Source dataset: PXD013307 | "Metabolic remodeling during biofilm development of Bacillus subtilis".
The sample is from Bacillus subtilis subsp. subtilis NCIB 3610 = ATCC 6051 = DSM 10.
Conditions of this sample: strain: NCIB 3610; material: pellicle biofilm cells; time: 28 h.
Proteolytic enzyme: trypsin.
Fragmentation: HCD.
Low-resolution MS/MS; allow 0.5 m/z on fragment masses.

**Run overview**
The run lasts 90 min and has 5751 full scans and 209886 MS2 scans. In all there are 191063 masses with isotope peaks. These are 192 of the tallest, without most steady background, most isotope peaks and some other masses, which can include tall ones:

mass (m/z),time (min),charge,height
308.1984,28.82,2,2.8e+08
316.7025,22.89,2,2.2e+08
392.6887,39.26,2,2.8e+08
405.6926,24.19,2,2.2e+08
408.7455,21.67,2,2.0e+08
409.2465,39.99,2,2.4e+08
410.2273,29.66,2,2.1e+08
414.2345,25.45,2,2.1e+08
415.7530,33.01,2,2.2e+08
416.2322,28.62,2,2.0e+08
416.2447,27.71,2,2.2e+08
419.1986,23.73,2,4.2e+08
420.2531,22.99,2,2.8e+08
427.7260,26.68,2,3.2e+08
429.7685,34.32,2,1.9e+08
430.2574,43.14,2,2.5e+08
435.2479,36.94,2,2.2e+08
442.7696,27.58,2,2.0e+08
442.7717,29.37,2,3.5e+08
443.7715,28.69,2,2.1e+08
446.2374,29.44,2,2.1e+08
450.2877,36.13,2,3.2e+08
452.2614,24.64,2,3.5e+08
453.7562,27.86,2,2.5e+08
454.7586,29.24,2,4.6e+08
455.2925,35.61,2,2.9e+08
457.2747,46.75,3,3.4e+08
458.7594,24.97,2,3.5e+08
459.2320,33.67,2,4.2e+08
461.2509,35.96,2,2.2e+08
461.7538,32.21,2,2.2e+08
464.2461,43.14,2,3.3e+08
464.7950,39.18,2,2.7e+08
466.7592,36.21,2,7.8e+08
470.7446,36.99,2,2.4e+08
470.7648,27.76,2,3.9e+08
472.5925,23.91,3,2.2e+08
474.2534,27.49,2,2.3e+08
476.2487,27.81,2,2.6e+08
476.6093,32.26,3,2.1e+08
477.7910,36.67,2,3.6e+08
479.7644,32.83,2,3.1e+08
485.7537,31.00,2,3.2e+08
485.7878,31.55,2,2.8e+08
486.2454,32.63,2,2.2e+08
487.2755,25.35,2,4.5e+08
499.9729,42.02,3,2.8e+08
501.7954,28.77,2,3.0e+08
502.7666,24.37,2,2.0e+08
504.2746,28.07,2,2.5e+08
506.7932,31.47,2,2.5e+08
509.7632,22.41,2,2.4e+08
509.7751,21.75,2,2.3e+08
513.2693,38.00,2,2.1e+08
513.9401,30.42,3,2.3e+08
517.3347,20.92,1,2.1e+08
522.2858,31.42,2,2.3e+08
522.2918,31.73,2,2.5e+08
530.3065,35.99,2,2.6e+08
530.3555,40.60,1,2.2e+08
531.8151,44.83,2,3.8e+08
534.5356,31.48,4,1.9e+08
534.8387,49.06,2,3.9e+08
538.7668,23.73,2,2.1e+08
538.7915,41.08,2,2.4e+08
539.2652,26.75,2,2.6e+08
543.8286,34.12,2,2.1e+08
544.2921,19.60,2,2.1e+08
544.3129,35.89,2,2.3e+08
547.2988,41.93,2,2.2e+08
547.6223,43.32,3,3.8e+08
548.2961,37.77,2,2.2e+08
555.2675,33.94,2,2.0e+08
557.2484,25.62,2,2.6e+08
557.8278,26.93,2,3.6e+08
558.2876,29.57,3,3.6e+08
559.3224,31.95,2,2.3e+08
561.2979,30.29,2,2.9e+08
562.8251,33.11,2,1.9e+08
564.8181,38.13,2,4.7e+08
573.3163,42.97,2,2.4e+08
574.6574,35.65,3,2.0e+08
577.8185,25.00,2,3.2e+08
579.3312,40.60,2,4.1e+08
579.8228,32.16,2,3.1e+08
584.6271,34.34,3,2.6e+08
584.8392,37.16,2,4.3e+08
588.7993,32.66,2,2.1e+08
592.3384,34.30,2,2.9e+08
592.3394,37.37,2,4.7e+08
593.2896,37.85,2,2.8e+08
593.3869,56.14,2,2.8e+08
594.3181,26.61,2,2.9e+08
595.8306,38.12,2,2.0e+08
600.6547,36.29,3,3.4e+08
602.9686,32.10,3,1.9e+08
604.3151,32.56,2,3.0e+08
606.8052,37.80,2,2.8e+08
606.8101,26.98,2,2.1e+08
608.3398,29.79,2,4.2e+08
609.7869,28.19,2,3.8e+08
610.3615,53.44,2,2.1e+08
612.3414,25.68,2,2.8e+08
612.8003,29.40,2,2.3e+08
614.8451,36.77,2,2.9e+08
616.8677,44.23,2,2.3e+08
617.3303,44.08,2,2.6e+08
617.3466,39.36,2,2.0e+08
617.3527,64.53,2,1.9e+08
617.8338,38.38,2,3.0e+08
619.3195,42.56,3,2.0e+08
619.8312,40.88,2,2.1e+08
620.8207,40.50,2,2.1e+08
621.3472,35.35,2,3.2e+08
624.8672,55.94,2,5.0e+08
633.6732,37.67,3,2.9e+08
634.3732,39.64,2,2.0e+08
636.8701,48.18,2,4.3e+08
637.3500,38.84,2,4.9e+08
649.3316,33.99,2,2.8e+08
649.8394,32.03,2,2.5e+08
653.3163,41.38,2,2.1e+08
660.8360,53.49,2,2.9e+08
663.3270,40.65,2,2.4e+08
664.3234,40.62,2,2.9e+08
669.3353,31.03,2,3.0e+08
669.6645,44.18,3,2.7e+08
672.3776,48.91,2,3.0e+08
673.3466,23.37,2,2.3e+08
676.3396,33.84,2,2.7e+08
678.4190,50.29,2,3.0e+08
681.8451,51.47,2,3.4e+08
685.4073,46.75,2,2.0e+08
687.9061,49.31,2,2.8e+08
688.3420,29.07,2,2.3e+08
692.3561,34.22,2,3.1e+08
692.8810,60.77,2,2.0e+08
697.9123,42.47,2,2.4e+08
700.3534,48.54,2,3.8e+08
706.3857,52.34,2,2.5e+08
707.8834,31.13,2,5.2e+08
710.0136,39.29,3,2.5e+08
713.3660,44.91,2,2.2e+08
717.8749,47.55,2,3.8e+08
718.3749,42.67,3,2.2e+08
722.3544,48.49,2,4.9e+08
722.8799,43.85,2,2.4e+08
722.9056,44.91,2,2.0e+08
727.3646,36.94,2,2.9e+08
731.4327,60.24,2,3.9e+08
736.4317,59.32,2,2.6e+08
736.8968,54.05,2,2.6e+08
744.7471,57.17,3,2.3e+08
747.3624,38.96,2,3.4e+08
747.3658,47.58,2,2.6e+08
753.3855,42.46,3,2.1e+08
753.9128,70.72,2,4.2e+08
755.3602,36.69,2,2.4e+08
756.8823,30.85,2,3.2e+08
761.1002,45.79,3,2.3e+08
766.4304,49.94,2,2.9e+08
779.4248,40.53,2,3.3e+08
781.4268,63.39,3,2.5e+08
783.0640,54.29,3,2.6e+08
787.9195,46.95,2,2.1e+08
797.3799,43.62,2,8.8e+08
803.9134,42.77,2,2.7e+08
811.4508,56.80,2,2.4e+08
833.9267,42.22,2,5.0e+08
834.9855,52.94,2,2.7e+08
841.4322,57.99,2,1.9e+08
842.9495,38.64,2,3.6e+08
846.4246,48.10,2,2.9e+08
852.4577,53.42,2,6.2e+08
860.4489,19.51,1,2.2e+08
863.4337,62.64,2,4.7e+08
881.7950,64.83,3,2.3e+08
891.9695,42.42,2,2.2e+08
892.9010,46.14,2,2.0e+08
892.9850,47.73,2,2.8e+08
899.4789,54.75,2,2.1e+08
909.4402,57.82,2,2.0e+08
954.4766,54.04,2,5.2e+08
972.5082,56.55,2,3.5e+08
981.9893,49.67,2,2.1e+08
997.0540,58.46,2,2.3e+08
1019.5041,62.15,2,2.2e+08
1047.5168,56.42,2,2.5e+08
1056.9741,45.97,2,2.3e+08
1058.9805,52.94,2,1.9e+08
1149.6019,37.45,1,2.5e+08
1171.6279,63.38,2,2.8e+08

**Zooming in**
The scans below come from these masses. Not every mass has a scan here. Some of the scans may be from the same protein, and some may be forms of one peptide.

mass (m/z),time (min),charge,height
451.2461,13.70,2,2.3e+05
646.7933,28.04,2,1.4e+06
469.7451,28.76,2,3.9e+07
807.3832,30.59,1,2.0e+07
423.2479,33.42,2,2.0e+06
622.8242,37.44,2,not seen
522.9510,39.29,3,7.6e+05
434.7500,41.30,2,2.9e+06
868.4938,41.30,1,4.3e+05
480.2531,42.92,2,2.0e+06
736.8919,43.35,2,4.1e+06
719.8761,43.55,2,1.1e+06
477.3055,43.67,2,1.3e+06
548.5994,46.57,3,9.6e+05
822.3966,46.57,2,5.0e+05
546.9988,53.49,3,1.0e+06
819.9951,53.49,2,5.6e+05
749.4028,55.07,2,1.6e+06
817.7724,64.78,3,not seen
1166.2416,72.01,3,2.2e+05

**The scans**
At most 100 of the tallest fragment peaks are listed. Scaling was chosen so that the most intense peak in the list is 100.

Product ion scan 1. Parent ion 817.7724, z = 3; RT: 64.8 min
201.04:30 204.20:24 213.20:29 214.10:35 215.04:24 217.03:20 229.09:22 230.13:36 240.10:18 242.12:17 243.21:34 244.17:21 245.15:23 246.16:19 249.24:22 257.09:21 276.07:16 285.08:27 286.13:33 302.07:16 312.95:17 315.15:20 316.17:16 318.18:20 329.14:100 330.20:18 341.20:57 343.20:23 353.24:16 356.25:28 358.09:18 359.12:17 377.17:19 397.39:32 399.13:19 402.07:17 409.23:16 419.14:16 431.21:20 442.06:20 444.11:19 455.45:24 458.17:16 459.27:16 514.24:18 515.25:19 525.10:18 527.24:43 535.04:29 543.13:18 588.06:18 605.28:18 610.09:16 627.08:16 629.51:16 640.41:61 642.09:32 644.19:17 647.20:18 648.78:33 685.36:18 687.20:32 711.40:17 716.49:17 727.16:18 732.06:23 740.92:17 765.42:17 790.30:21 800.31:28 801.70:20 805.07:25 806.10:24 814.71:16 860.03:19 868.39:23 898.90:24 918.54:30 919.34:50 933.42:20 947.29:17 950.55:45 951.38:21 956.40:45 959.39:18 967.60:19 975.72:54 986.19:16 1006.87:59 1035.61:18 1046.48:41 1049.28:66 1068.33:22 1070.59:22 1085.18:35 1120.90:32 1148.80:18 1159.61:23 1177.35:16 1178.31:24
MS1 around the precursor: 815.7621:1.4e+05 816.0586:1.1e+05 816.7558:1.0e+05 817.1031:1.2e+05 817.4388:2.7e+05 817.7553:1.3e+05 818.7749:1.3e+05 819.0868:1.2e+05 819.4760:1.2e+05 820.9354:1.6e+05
Peaks accounted for: none
Candidate sequences: unknown

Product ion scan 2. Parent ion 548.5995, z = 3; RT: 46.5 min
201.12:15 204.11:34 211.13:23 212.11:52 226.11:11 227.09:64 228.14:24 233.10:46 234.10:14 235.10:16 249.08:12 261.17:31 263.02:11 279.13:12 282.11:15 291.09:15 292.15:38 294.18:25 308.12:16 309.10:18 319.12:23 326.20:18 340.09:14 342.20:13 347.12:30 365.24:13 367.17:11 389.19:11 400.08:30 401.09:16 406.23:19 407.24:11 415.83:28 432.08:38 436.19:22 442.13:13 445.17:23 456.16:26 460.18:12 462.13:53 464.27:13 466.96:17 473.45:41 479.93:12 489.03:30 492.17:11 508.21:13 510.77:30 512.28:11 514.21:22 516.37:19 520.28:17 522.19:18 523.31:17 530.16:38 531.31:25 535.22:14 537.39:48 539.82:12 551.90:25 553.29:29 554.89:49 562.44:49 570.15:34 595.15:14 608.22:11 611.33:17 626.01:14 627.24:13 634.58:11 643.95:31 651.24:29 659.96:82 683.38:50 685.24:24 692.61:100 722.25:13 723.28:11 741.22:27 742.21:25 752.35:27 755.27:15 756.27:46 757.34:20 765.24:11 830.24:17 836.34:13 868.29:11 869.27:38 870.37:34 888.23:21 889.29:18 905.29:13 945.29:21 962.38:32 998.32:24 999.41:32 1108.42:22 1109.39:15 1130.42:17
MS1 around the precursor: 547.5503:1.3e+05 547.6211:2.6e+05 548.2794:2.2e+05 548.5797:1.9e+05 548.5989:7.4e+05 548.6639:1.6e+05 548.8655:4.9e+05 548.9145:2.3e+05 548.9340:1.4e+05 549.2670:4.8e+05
Peaks accounted for:
y11++ 659.96
b2 212.11
y6 683.38
y9++ 554.89
y8++ 473.45
y5 570.15
y2 204.11
y7++ 415.83
y4 456.16
y3 319.12
y9 1108.42
b3 326.20
b3-NH3 309.10
y10++ 611.33
b3-H2O 308.12
y9 isotope 1109.39
Candidate sequences:
1) NPNPLYDFLNHDGK 0.99
Protein: SPbeta prophage-derived uncharacterized protein YopK (yopK, O31927)

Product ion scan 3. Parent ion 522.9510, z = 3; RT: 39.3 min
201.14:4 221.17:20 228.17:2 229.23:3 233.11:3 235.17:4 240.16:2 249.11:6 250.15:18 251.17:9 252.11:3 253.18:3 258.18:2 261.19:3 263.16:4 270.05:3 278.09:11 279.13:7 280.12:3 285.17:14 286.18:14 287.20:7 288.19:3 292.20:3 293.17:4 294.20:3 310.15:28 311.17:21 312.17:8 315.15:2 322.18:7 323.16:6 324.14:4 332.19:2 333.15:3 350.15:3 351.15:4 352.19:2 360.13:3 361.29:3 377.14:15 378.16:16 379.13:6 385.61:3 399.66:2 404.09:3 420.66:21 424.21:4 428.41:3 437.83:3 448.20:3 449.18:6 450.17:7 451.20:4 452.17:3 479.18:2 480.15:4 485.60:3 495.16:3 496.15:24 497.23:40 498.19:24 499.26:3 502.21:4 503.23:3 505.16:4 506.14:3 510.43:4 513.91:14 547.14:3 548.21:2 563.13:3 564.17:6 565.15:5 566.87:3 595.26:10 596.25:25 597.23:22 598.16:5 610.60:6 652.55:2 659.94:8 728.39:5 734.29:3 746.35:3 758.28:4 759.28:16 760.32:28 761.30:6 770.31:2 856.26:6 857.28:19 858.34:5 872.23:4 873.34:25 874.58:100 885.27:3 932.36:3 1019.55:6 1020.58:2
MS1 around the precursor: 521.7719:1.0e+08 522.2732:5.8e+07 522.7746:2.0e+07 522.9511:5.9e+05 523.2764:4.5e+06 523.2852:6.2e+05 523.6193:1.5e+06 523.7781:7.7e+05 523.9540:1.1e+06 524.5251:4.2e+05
Peaks accounted for:
a2 221.17
y9 1019.55
b2 249.11
y6 746.35
y9 isotope 1020.58
Candidate sequences:
1) TFVSISSVEDLNKK 0.75
Protein: Phage-like element PBSX protein XkdK (xkdK, P54331), if the peptide is right

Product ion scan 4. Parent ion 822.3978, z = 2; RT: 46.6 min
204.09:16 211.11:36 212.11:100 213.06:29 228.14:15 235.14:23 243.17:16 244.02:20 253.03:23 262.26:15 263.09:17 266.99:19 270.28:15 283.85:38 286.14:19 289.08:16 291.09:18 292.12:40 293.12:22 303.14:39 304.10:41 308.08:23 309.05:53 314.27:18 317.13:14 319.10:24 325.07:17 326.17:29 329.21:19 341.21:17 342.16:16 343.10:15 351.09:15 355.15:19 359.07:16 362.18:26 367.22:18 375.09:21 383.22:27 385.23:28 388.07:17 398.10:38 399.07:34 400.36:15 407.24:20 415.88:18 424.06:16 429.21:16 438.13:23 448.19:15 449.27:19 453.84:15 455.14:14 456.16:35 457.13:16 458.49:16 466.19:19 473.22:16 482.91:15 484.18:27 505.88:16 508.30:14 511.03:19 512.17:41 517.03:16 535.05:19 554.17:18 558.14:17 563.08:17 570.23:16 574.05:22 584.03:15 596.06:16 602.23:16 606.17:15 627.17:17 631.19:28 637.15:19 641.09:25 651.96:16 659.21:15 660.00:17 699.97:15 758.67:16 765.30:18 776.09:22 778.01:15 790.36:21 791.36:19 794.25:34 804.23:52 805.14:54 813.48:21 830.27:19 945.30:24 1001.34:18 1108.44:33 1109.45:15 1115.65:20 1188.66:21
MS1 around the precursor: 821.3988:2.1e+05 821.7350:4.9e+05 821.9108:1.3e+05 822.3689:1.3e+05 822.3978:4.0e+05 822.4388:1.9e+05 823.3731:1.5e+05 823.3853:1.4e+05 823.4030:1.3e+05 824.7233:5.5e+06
The same neutral mass as scan 2, at another charge and at about the same time. Shared peaks include that scan's b2, b3, y2, y3, y4, y5, y8++ and y9.
Peaks accounted for:
b2 212.11
b3-NH3 309.05
y4 456.16
y9 1108.44
b3 326.17
y3 319.10
y8 945.30
y4-H2O 438.13
b3-H2O 308.08
precursor-H2O++ 813.48
y7 830.27
y13++ 765.30
y5 570.23
y8++ 473.22
y2 204.09
y9 isotope 1109.45
Candidate sequences:
1) NPNPLYDFLNHDGK 0.99
Protein: SPbeta prophage-derived uncharacterized protein YopK (yopK, O31927)

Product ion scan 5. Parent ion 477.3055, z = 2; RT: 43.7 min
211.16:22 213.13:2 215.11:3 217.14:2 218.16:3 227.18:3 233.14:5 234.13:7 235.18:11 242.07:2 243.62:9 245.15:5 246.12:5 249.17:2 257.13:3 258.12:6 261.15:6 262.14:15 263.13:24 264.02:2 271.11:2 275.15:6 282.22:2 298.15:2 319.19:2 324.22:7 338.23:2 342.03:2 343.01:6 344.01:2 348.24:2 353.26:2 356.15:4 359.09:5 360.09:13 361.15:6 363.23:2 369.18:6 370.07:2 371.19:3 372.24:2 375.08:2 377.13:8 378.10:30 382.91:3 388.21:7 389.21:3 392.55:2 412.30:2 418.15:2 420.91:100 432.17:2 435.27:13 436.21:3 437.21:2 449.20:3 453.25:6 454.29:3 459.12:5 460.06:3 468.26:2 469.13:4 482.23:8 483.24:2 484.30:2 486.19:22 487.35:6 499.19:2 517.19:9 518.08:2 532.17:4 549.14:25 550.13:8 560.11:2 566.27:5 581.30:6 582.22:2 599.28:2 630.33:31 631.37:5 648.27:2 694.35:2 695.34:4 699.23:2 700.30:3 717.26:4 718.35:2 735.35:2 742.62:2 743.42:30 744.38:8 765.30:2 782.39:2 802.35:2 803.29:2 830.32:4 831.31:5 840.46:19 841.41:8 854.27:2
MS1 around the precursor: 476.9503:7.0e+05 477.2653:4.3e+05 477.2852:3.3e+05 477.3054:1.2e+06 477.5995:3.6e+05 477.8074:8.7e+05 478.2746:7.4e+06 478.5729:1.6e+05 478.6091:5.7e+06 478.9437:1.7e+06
Peaks accounted for:
y7++ 420.91
y5 630.33
y6 743.42
b2 211.16
y7 840.46
y4 517.19
y7 isotope 841.41
y6 isotope 744.38
b3 324.22
y3 388.21
y2-NH3 258.12
y2 275.15
y5 isotope 631.37
b5 566.27
y3-NH3 371.19
y2-H2O 257.13
y4 isotope 518.08
Candidate sequences:
1) LPLLELQK 0.99
Protein: SPbeta prophage-derived uncharacterized protein YopK (yopK, O31927)

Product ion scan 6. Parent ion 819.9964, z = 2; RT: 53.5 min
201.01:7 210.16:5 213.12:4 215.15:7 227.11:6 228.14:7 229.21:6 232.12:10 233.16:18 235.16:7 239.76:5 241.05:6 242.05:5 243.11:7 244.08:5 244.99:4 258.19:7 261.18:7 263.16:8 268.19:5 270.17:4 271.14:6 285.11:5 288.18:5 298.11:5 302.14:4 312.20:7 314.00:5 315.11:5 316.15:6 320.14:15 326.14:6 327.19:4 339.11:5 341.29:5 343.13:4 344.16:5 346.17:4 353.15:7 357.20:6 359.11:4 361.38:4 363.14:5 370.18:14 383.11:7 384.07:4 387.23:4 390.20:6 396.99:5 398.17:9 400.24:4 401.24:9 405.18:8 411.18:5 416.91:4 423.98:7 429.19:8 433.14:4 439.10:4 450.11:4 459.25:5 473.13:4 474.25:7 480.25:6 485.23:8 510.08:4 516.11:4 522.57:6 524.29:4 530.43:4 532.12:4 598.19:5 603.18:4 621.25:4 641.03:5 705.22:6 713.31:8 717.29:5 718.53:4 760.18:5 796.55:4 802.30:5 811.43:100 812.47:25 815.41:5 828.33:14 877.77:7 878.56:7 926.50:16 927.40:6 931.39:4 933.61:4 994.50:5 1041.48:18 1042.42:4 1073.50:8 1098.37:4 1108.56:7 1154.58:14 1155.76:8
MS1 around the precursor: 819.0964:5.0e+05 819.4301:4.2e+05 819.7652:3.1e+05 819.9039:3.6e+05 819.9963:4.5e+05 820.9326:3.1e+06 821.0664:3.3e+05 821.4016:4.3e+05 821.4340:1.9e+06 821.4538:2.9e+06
Peaks accounted for:
y7 811.43
y7 isotope 812.47
y9 1041.48
y8 926.50
a4 370.18
b8 828.33
y10 1154.58
b4 398.17
y3 401.24
b7 713.31
y10 isotope 1155.76
b5 485.23
b2 228.14
b11-NH3 1108.56
y8 isotope 927.40
y2 288.18
b3 285.11
b2-H2O 210.16
b10-H2O 994.50
y9 isotope 1042.42
Candidate sequences:
1) KVGLSIDDPSLLLLR 0.99
Protein: Phage-like element PBSX protein XkdK (xkdK, P54331)

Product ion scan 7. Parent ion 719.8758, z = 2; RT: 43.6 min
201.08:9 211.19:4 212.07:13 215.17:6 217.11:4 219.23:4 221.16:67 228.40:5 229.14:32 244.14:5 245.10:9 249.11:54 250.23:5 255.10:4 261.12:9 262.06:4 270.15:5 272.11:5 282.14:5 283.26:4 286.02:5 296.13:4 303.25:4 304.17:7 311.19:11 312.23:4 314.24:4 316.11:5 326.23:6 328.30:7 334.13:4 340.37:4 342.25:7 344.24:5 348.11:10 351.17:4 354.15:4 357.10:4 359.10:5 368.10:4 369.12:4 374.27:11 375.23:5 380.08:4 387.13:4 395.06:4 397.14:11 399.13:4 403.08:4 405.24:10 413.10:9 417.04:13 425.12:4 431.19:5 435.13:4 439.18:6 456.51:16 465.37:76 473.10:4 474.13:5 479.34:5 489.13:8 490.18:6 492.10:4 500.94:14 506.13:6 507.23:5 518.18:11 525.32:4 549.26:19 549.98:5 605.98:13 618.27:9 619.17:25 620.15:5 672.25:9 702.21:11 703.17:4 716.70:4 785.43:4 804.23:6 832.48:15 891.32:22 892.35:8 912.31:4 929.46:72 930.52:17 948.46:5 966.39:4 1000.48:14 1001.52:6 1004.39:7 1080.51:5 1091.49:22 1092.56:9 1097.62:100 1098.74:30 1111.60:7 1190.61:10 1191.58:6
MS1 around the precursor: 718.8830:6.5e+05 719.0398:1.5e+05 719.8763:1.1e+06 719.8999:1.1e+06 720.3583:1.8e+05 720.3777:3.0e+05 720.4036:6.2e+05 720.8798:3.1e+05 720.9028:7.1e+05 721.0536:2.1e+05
Peaks accounted for:
a2 221.16
b2 249.11
y10 1091.49
y8 891.32
y3 374.27
y11 1190.61
b3 348.11
y5 618.27
y2 261.12
y10 isotope 1092.56
y8 isotope 892.35
y4 489.13
y11 isotope 1191.58
y2-NH3 244.14
b4 435.13
Candidate sequences:
1) TFVSISSVEDLNK 0.99
Protein: Phage-like element PBSX protein XkdK (xkdK, P54331)

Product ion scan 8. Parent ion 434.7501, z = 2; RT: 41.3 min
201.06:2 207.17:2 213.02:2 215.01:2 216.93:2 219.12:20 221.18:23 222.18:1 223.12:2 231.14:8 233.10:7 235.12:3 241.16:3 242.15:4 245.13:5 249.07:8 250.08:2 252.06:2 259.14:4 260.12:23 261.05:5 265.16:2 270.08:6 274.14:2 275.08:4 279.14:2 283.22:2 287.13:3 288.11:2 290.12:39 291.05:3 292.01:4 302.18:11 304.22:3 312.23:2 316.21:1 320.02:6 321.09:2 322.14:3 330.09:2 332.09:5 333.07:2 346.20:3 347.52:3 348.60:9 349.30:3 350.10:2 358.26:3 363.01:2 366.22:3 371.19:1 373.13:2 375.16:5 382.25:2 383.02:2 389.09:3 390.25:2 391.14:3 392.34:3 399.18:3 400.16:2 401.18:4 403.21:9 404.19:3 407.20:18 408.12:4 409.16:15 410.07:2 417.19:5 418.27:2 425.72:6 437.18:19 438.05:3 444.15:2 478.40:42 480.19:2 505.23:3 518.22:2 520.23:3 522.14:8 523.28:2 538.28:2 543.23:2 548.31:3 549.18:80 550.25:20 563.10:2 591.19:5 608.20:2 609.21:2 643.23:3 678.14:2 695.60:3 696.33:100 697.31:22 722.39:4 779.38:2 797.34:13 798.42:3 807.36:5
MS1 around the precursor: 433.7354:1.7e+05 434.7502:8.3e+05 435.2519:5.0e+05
Peaks accounted for:
y6 696.33
y5 549.18
y4 478.40
y2 260.12
y6 isotope 697.31
y5 isotope 550.25
y3 407.20
y7 797.34
b3-H2O 302.18
y6++ 348.60
b3 320.02
b6-H2O 591.19
a3 292.01
y2-H2O 242.15
y3 isotope 408.12
b7 722.39
b4 391.14
y7 isotope 798.42
b5-H2O 444.15
b6 609.21
y7-H2O 779.38
b4-H2O 373.13
Candidate sequences:
1) ATFAAFIK 0.99
Protein: Phage-like element PBSX protein XkdK (xkdK, P54331)

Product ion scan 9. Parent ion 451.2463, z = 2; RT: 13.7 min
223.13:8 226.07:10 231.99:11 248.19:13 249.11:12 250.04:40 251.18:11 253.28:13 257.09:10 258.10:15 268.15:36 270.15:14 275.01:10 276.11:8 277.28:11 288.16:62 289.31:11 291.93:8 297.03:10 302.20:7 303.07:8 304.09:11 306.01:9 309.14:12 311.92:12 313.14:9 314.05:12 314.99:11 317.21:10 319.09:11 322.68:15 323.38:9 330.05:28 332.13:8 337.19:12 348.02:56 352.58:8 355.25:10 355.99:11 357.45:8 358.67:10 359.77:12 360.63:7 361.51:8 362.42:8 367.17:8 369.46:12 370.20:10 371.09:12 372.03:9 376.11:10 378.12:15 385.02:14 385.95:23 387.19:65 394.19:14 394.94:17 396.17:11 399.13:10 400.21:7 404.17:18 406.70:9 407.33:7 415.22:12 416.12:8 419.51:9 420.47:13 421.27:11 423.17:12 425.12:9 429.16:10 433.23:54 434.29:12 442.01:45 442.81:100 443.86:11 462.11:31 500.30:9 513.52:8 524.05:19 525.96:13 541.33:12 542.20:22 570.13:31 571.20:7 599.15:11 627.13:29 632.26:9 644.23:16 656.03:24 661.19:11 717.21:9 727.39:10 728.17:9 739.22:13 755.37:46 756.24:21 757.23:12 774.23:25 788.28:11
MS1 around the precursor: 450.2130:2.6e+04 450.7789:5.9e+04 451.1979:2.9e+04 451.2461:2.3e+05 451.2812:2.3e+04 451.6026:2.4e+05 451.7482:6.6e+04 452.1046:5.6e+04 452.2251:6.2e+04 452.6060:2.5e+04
Peaks accounted for:
b7 755.37
b5 570.13
b6 627.13
b7 isotope 756.24
b3 385.02
b2 270.15
y7 788.28
y2 275.01
y6 632.26
y3 332.13
b5 isotope 571.20
Candidate sequences:
1) LRDGQGQK 0.80
Protein: Phage-like element PBSX protein XkdK (xkdK, P54331), if the peptide is right

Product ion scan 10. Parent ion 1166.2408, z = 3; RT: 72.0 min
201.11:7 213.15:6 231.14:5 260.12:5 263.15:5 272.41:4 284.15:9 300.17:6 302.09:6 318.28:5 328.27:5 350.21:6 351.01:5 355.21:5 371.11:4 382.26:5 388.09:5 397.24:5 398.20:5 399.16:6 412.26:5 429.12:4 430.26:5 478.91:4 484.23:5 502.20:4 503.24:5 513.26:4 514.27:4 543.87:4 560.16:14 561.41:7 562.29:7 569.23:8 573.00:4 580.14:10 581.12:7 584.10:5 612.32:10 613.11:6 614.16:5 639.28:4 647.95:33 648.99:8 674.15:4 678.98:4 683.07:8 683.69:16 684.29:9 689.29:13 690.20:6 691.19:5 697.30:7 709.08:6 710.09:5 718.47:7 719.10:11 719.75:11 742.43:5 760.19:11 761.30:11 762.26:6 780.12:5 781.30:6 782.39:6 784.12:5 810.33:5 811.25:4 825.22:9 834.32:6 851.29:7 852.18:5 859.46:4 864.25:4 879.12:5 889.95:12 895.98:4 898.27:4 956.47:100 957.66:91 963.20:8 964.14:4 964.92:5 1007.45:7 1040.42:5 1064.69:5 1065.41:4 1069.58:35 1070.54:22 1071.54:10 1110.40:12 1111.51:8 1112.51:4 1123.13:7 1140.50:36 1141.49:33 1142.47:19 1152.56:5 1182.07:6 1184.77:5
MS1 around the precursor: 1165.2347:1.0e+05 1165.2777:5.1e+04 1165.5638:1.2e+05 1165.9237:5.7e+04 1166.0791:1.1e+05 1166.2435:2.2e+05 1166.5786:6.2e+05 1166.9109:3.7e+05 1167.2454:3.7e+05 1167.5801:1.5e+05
Peaks accounted for:
y9 956.47
y11 1140.50
y10 1069.58
b12++ 647.95
y10 isotope 1070.54
y5 560.16
y6 689.29
b10 1110.40
y7 760.19
b11++ 612.32
b10 isotope 1111.51
b9 963.20
y6 isotope 690.20
y2 260.12
y4 503.24
b4 382.26
b6 584.10
b9 isotope 964.14
y8 859.46
Candidate sequences:
1) APVNSDYTDFLAAAETESFDVIALPVAEGDQLK 0.90
Protein: Phage-like element PBSX protein XkdK (xkdK, P54331)

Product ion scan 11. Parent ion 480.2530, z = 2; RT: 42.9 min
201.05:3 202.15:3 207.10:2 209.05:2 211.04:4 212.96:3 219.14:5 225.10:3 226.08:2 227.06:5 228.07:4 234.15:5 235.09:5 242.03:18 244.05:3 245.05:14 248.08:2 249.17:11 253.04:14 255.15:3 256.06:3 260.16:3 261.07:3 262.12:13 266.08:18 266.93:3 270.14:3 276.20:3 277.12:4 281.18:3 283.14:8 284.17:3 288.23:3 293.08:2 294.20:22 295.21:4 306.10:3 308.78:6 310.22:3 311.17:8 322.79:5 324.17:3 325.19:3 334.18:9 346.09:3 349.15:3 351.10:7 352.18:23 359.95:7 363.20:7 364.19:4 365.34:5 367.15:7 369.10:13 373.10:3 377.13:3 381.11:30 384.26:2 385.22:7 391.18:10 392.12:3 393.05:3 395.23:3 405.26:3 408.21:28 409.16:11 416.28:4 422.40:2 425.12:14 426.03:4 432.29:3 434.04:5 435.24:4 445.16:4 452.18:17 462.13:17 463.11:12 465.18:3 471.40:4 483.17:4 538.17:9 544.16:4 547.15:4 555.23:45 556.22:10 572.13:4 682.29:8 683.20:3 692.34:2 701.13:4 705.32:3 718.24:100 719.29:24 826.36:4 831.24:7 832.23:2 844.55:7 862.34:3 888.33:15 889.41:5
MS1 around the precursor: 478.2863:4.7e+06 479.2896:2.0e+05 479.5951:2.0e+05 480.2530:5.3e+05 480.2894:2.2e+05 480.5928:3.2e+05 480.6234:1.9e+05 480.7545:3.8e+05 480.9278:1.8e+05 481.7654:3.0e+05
Peaks accounted for:
y5 718.24
y4 555.23
y3 408.21
y5 isotope 719.29
y2 294.20
b3 242.03
y7 888.33
y3-NH3 391.18
y4 isotope 556.22
y4-NH3 538.17
y7 isotope 889.41
y2-NH3 277.12
y3-NH3 isotope 392.12
Candidate sequences:
1) AGIYFNFK 0.99
Protein: Phage-like element PBSX protein XkdK (xkdK, P54331) (or a close relative)

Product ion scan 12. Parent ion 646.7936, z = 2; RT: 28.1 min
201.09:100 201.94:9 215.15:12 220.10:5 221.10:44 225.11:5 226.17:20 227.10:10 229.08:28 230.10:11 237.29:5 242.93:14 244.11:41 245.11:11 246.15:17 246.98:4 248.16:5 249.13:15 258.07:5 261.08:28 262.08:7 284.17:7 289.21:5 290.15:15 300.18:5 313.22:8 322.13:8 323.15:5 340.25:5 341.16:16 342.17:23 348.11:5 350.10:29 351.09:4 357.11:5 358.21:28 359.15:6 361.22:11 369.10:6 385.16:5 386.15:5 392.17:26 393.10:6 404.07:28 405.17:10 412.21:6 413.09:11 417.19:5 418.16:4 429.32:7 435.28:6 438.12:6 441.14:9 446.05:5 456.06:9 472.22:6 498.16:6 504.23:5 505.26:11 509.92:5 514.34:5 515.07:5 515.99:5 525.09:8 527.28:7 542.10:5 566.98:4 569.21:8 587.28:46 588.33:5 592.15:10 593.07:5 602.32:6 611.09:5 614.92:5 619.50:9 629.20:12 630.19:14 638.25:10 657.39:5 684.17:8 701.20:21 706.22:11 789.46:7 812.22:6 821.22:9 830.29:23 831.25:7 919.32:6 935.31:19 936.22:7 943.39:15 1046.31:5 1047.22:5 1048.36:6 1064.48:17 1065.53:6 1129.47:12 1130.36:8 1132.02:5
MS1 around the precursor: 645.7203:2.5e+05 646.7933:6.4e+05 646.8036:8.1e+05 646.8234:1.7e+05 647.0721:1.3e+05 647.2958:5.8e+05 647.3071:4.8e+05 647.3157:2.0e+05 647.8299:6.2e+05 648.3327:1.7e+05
Peaks accounted for:
a2 201.09
b5 587.28
y2-NH3 244.11
y2 261.08
b2 229.08
b3 358.21
y3 392.17
b6 701.20
y8 935.31
y9 1064.48
b10-NH3 1129.47
y6 706.22
y4 505.26
y5 592.15
y7 821.22
b10-NH3 isotope 1130.36
b5-H2O 569.21
b6-NH3 684.17
y8 isotope 936.22
y3 isotope 393.10
y9 isotope 1065.53
b3 isotope 359.15
b4 472.22
b5 isotope 588.33
y5 isotope 593.07
Candidate sequences:
1) DLENDNSLMNK 0.99
Protein: SPbeta prophage-derived uncharacterized protein YopK (yopK, O31927)

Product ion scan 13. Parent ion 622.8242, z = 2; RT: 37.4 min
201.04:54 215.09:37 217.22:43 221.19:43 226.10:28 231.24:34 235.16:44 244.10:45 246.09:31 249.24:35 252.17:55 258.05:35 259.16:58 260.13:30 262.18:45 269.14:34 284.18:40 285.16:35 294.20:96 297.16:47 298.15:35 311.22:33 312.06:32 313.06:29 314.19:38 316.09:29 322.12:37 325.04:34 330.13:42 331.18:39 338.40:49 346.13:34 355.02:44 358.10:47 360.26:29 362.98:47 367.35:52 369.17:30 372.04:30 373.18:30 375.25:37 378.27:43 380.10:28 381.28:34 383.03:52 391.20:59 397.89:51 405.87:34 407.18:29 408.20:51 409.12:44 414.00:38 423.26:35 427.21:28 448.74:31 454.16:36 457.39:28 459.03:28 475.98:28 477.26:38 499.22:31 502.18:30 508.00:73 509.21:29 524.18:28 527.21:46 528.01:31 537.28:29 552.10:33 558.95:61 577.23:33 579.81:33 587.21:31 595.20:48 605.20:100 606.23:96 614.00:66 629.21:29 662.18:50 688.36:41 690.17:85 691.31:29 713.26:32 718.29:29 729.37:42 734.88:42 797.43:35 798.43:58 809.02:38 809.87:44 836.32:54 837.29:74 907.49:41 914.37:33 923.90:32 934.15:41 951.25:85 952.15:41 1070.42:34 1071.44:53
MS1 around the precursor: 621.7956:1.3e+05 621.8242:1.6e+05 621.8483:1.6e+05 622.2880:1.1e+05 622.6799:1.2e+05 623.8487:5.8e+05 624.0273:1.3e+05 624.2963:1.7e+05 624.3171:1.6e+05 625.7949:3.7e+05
Peaks accounted for: none
Candidate sequences: unknown

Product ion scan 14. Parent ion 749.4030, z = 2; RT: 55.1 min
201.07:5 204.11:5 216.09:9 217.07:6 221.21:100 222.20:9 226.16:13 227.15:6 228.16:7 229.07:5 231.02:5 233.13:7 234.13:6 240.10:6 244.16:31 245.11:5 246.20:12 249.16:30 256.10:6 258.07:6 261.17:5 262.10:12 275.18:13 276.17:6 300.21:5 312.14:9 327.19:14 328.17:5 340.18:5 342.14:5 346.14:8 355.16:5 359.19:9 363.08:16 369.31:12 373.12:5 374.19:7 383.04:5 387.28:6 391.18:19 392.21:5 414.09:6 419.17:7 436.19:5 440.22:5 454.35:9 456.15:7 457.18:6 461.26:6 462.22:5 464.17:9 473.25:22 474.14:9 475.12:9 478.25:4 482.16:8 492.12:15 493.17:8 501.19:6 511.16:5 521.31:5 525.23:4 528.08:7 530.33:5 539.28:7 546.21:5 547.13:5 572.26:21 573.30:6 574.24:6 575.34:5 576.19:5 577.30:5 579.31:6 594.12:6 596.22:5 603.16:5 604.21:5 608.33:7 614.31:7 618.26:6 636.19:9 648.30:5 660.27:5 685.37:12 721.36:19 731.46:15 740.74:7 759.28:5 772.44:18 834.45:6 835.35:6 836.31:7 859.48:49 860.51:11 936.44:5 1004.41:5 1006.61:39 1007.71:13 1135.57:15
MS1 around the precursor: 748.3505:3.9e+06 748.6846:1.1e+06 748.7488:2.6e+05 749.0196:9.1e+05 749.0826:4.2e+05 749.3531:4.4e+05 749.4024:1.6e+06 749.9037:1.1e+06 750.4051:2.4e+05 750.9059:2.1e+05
Peaks accounted for:
a2 221.21
y8 859.48
y9 1006.61
b2 249.16
y4 473.25
y5 572.26
y7 772.44
b3 363.08
b4 492.12
y10 1135.57
y9 isotope 1007.71
y6 685.37
y2 246.20
y8 isotope 860.51
a4 464.17
y3 359.19
b3-NH3 346.14
y2-H2O 228.16
y5 isotope 573.30
b2-H2O 231.02
y3-NH3 342.14
Candidate sequences:
1) TFNEFSSIVNIVK 0.99
Protein: SPbeta prophage-derived uncharacterized protein YopK (yopK, O31927)

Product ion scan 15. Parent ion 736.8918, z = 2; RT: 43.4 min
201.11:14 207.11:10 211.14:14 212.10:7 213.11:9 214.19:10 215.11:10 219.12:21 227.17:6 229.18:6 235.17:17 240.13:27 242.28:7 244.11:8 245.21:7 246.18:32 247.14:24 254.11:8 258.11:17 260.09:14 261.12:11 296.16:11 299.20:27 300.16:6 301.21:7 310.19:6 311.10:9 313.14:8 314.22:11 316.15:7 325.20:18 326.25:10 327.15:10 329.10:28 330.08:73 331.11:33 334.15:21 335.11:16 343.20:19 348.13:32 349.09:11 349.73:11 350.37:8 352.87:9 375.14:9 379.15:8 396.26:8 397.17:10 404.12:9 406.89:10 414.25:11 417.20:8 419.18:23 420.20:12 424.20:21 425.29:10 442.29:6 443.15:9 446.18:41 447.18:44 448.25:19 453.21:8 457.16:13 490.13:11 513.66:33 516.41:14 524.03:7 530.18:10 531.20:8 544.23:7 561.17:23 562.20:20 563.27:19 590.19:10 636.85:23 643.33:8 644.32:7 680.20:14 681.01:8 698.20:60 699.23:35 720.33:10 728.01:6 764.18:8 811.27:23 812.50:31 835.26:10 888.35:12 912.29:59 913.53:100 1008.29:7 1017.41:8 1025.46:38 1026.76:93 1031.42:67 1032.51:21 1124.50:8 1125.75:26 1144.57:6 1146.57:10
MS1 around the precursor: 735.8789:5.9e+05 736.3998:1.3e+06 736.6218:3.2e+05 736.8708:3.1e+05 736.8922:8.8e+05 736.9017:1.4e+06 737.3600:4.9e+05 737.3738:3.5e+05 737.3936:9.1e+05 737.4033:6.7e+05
Peaks accounted for:
y10 1031.42
b4 329.10
b3-H2O 240.13
y10 isotope 1032.51
b5-H2O 424.20
b3 258.11
y10++ 516.41
y2-NH3 201.11
a5 414.25
y5 590.19
y8 835.26
b4-H2O 311.10
y4 404.12
y7 764.18
a4 301.21
precursor-H2O++ 728.01
y11 1144.57
b5 442.29
Candidate sequences:
1) GTVALPVASSWGEAK 0.95
Protein: Phage-like element PBSX protein XkdK (xkdK, P54331)

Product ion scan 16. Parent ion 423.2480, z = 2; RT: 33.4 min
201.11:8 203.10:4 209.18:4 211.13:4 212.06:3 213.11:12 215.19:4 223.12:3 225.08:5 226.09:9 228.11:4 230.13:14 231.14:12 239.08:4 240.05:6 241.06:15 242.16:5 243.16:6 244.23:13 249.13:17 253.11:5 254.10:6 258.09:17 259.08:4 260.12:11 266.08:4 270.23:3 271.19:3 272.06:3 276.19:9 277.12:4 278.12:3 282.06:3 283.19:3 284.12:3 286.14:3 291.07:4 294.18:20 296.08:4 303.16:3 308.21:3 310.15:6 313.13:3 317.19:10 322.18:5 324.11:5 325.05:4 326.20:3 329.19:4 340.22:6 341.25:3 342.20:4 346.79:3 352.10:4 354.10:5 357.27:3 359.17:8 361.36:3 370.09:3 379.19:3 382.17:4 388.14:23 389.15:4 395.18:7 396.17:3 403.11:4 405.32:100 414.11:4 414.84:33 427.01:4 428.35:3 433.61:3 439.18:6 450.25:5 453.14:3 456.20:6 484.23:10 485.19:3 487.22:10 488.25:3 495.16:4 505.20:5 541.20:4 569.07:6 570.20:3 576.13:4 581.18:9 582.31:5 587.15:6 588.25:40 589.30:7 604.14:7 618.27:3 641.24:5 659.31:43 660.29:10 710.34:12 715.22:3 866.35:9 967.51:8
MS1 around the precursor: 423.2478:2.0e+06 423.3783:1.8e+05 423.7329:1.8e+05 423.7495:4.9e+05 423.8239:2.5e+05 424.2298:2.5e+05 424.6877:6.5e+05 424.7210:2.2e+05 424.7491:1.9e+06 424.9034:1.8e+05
Peaks accounted for:
y7 659.31
y6 588.25
y4 388.14
b2 258.09
b2-NH3 241.06
a2 230.13
y5++ 244.23
y2 260.12
y3 317.19
y7 isotope 660.29
y5 487.22
b3 359.17
y6 isotope 589.30
b2-H2O 240.05
y4 isotope 389.15
y5 isotope 488.25
Candidate sequences:
1) WATVAGLK 0.99
Protein: SPbeta prophage-derived uncharacterized protein YopK (yopK, O31927)

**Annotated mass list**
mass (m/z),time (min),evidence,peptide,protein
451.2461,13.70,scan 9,LRDGQGQK (uncertain),"xkdK, if the peptide is right"
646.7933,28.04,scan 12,DLENDNSLMNK,yopK
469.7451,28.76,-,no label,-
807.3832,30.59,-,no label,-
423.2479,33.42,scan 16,WATVAGLK,yopK
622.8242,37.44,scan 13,no label,-
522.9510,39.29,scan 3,TFVSISSVEDLNKK (uncertain),"xkdK, if the peptide is right"
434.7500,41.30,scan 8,ATFAAFIK,xkdK
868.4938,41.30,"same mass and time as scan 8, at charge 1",ATFAAFIK,xkdK
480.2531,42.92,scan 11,AGIYFNFK,xkdK (or a close relative)
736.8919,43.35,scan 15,GTVALPVASSWGEAK,xkdK
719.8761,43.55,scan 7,TFVSISSVEDLNK,xkdK
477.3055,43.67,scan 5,LPLLELQK,yopK
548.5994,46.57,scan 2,NPNPLYDFLNHDGK,yopK
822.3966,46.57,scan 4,NPNPLYDFLNHDGK,yopK
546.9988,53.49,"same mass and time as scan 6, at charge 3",KVGLSIDDPSLLLLR,xkdK
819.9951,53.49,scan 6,KVGLSIDDPSLLLLR,xkdK
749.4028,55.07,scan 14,TFNEFSSIVNIVK,yopK
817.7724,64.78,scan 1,no label,-
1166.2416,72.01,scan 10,APVNSDYTDFLAAAETESFDVIALPVAEGDQLK,xkdK

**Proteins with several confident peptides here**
- Scans 2, 4, 5, 12, 14 and 16: 5 peptides of SPbeta prophage-derived uncharacterized protein YopK (yopK, O31927). These scans cover residues 11-56 and 366-373 of its 386 residues.
- Scans 6, 7, 8, 10, 11 and 15: 6 peptides of Phage-like element PBSX protein XkdK (xkdK, P54331). These scans cover residues 15-22, 35-77 and 202-242 of its 466 residues. 1 of the peptides could also come from a close relative. Scans 3 and 9 may belong here too.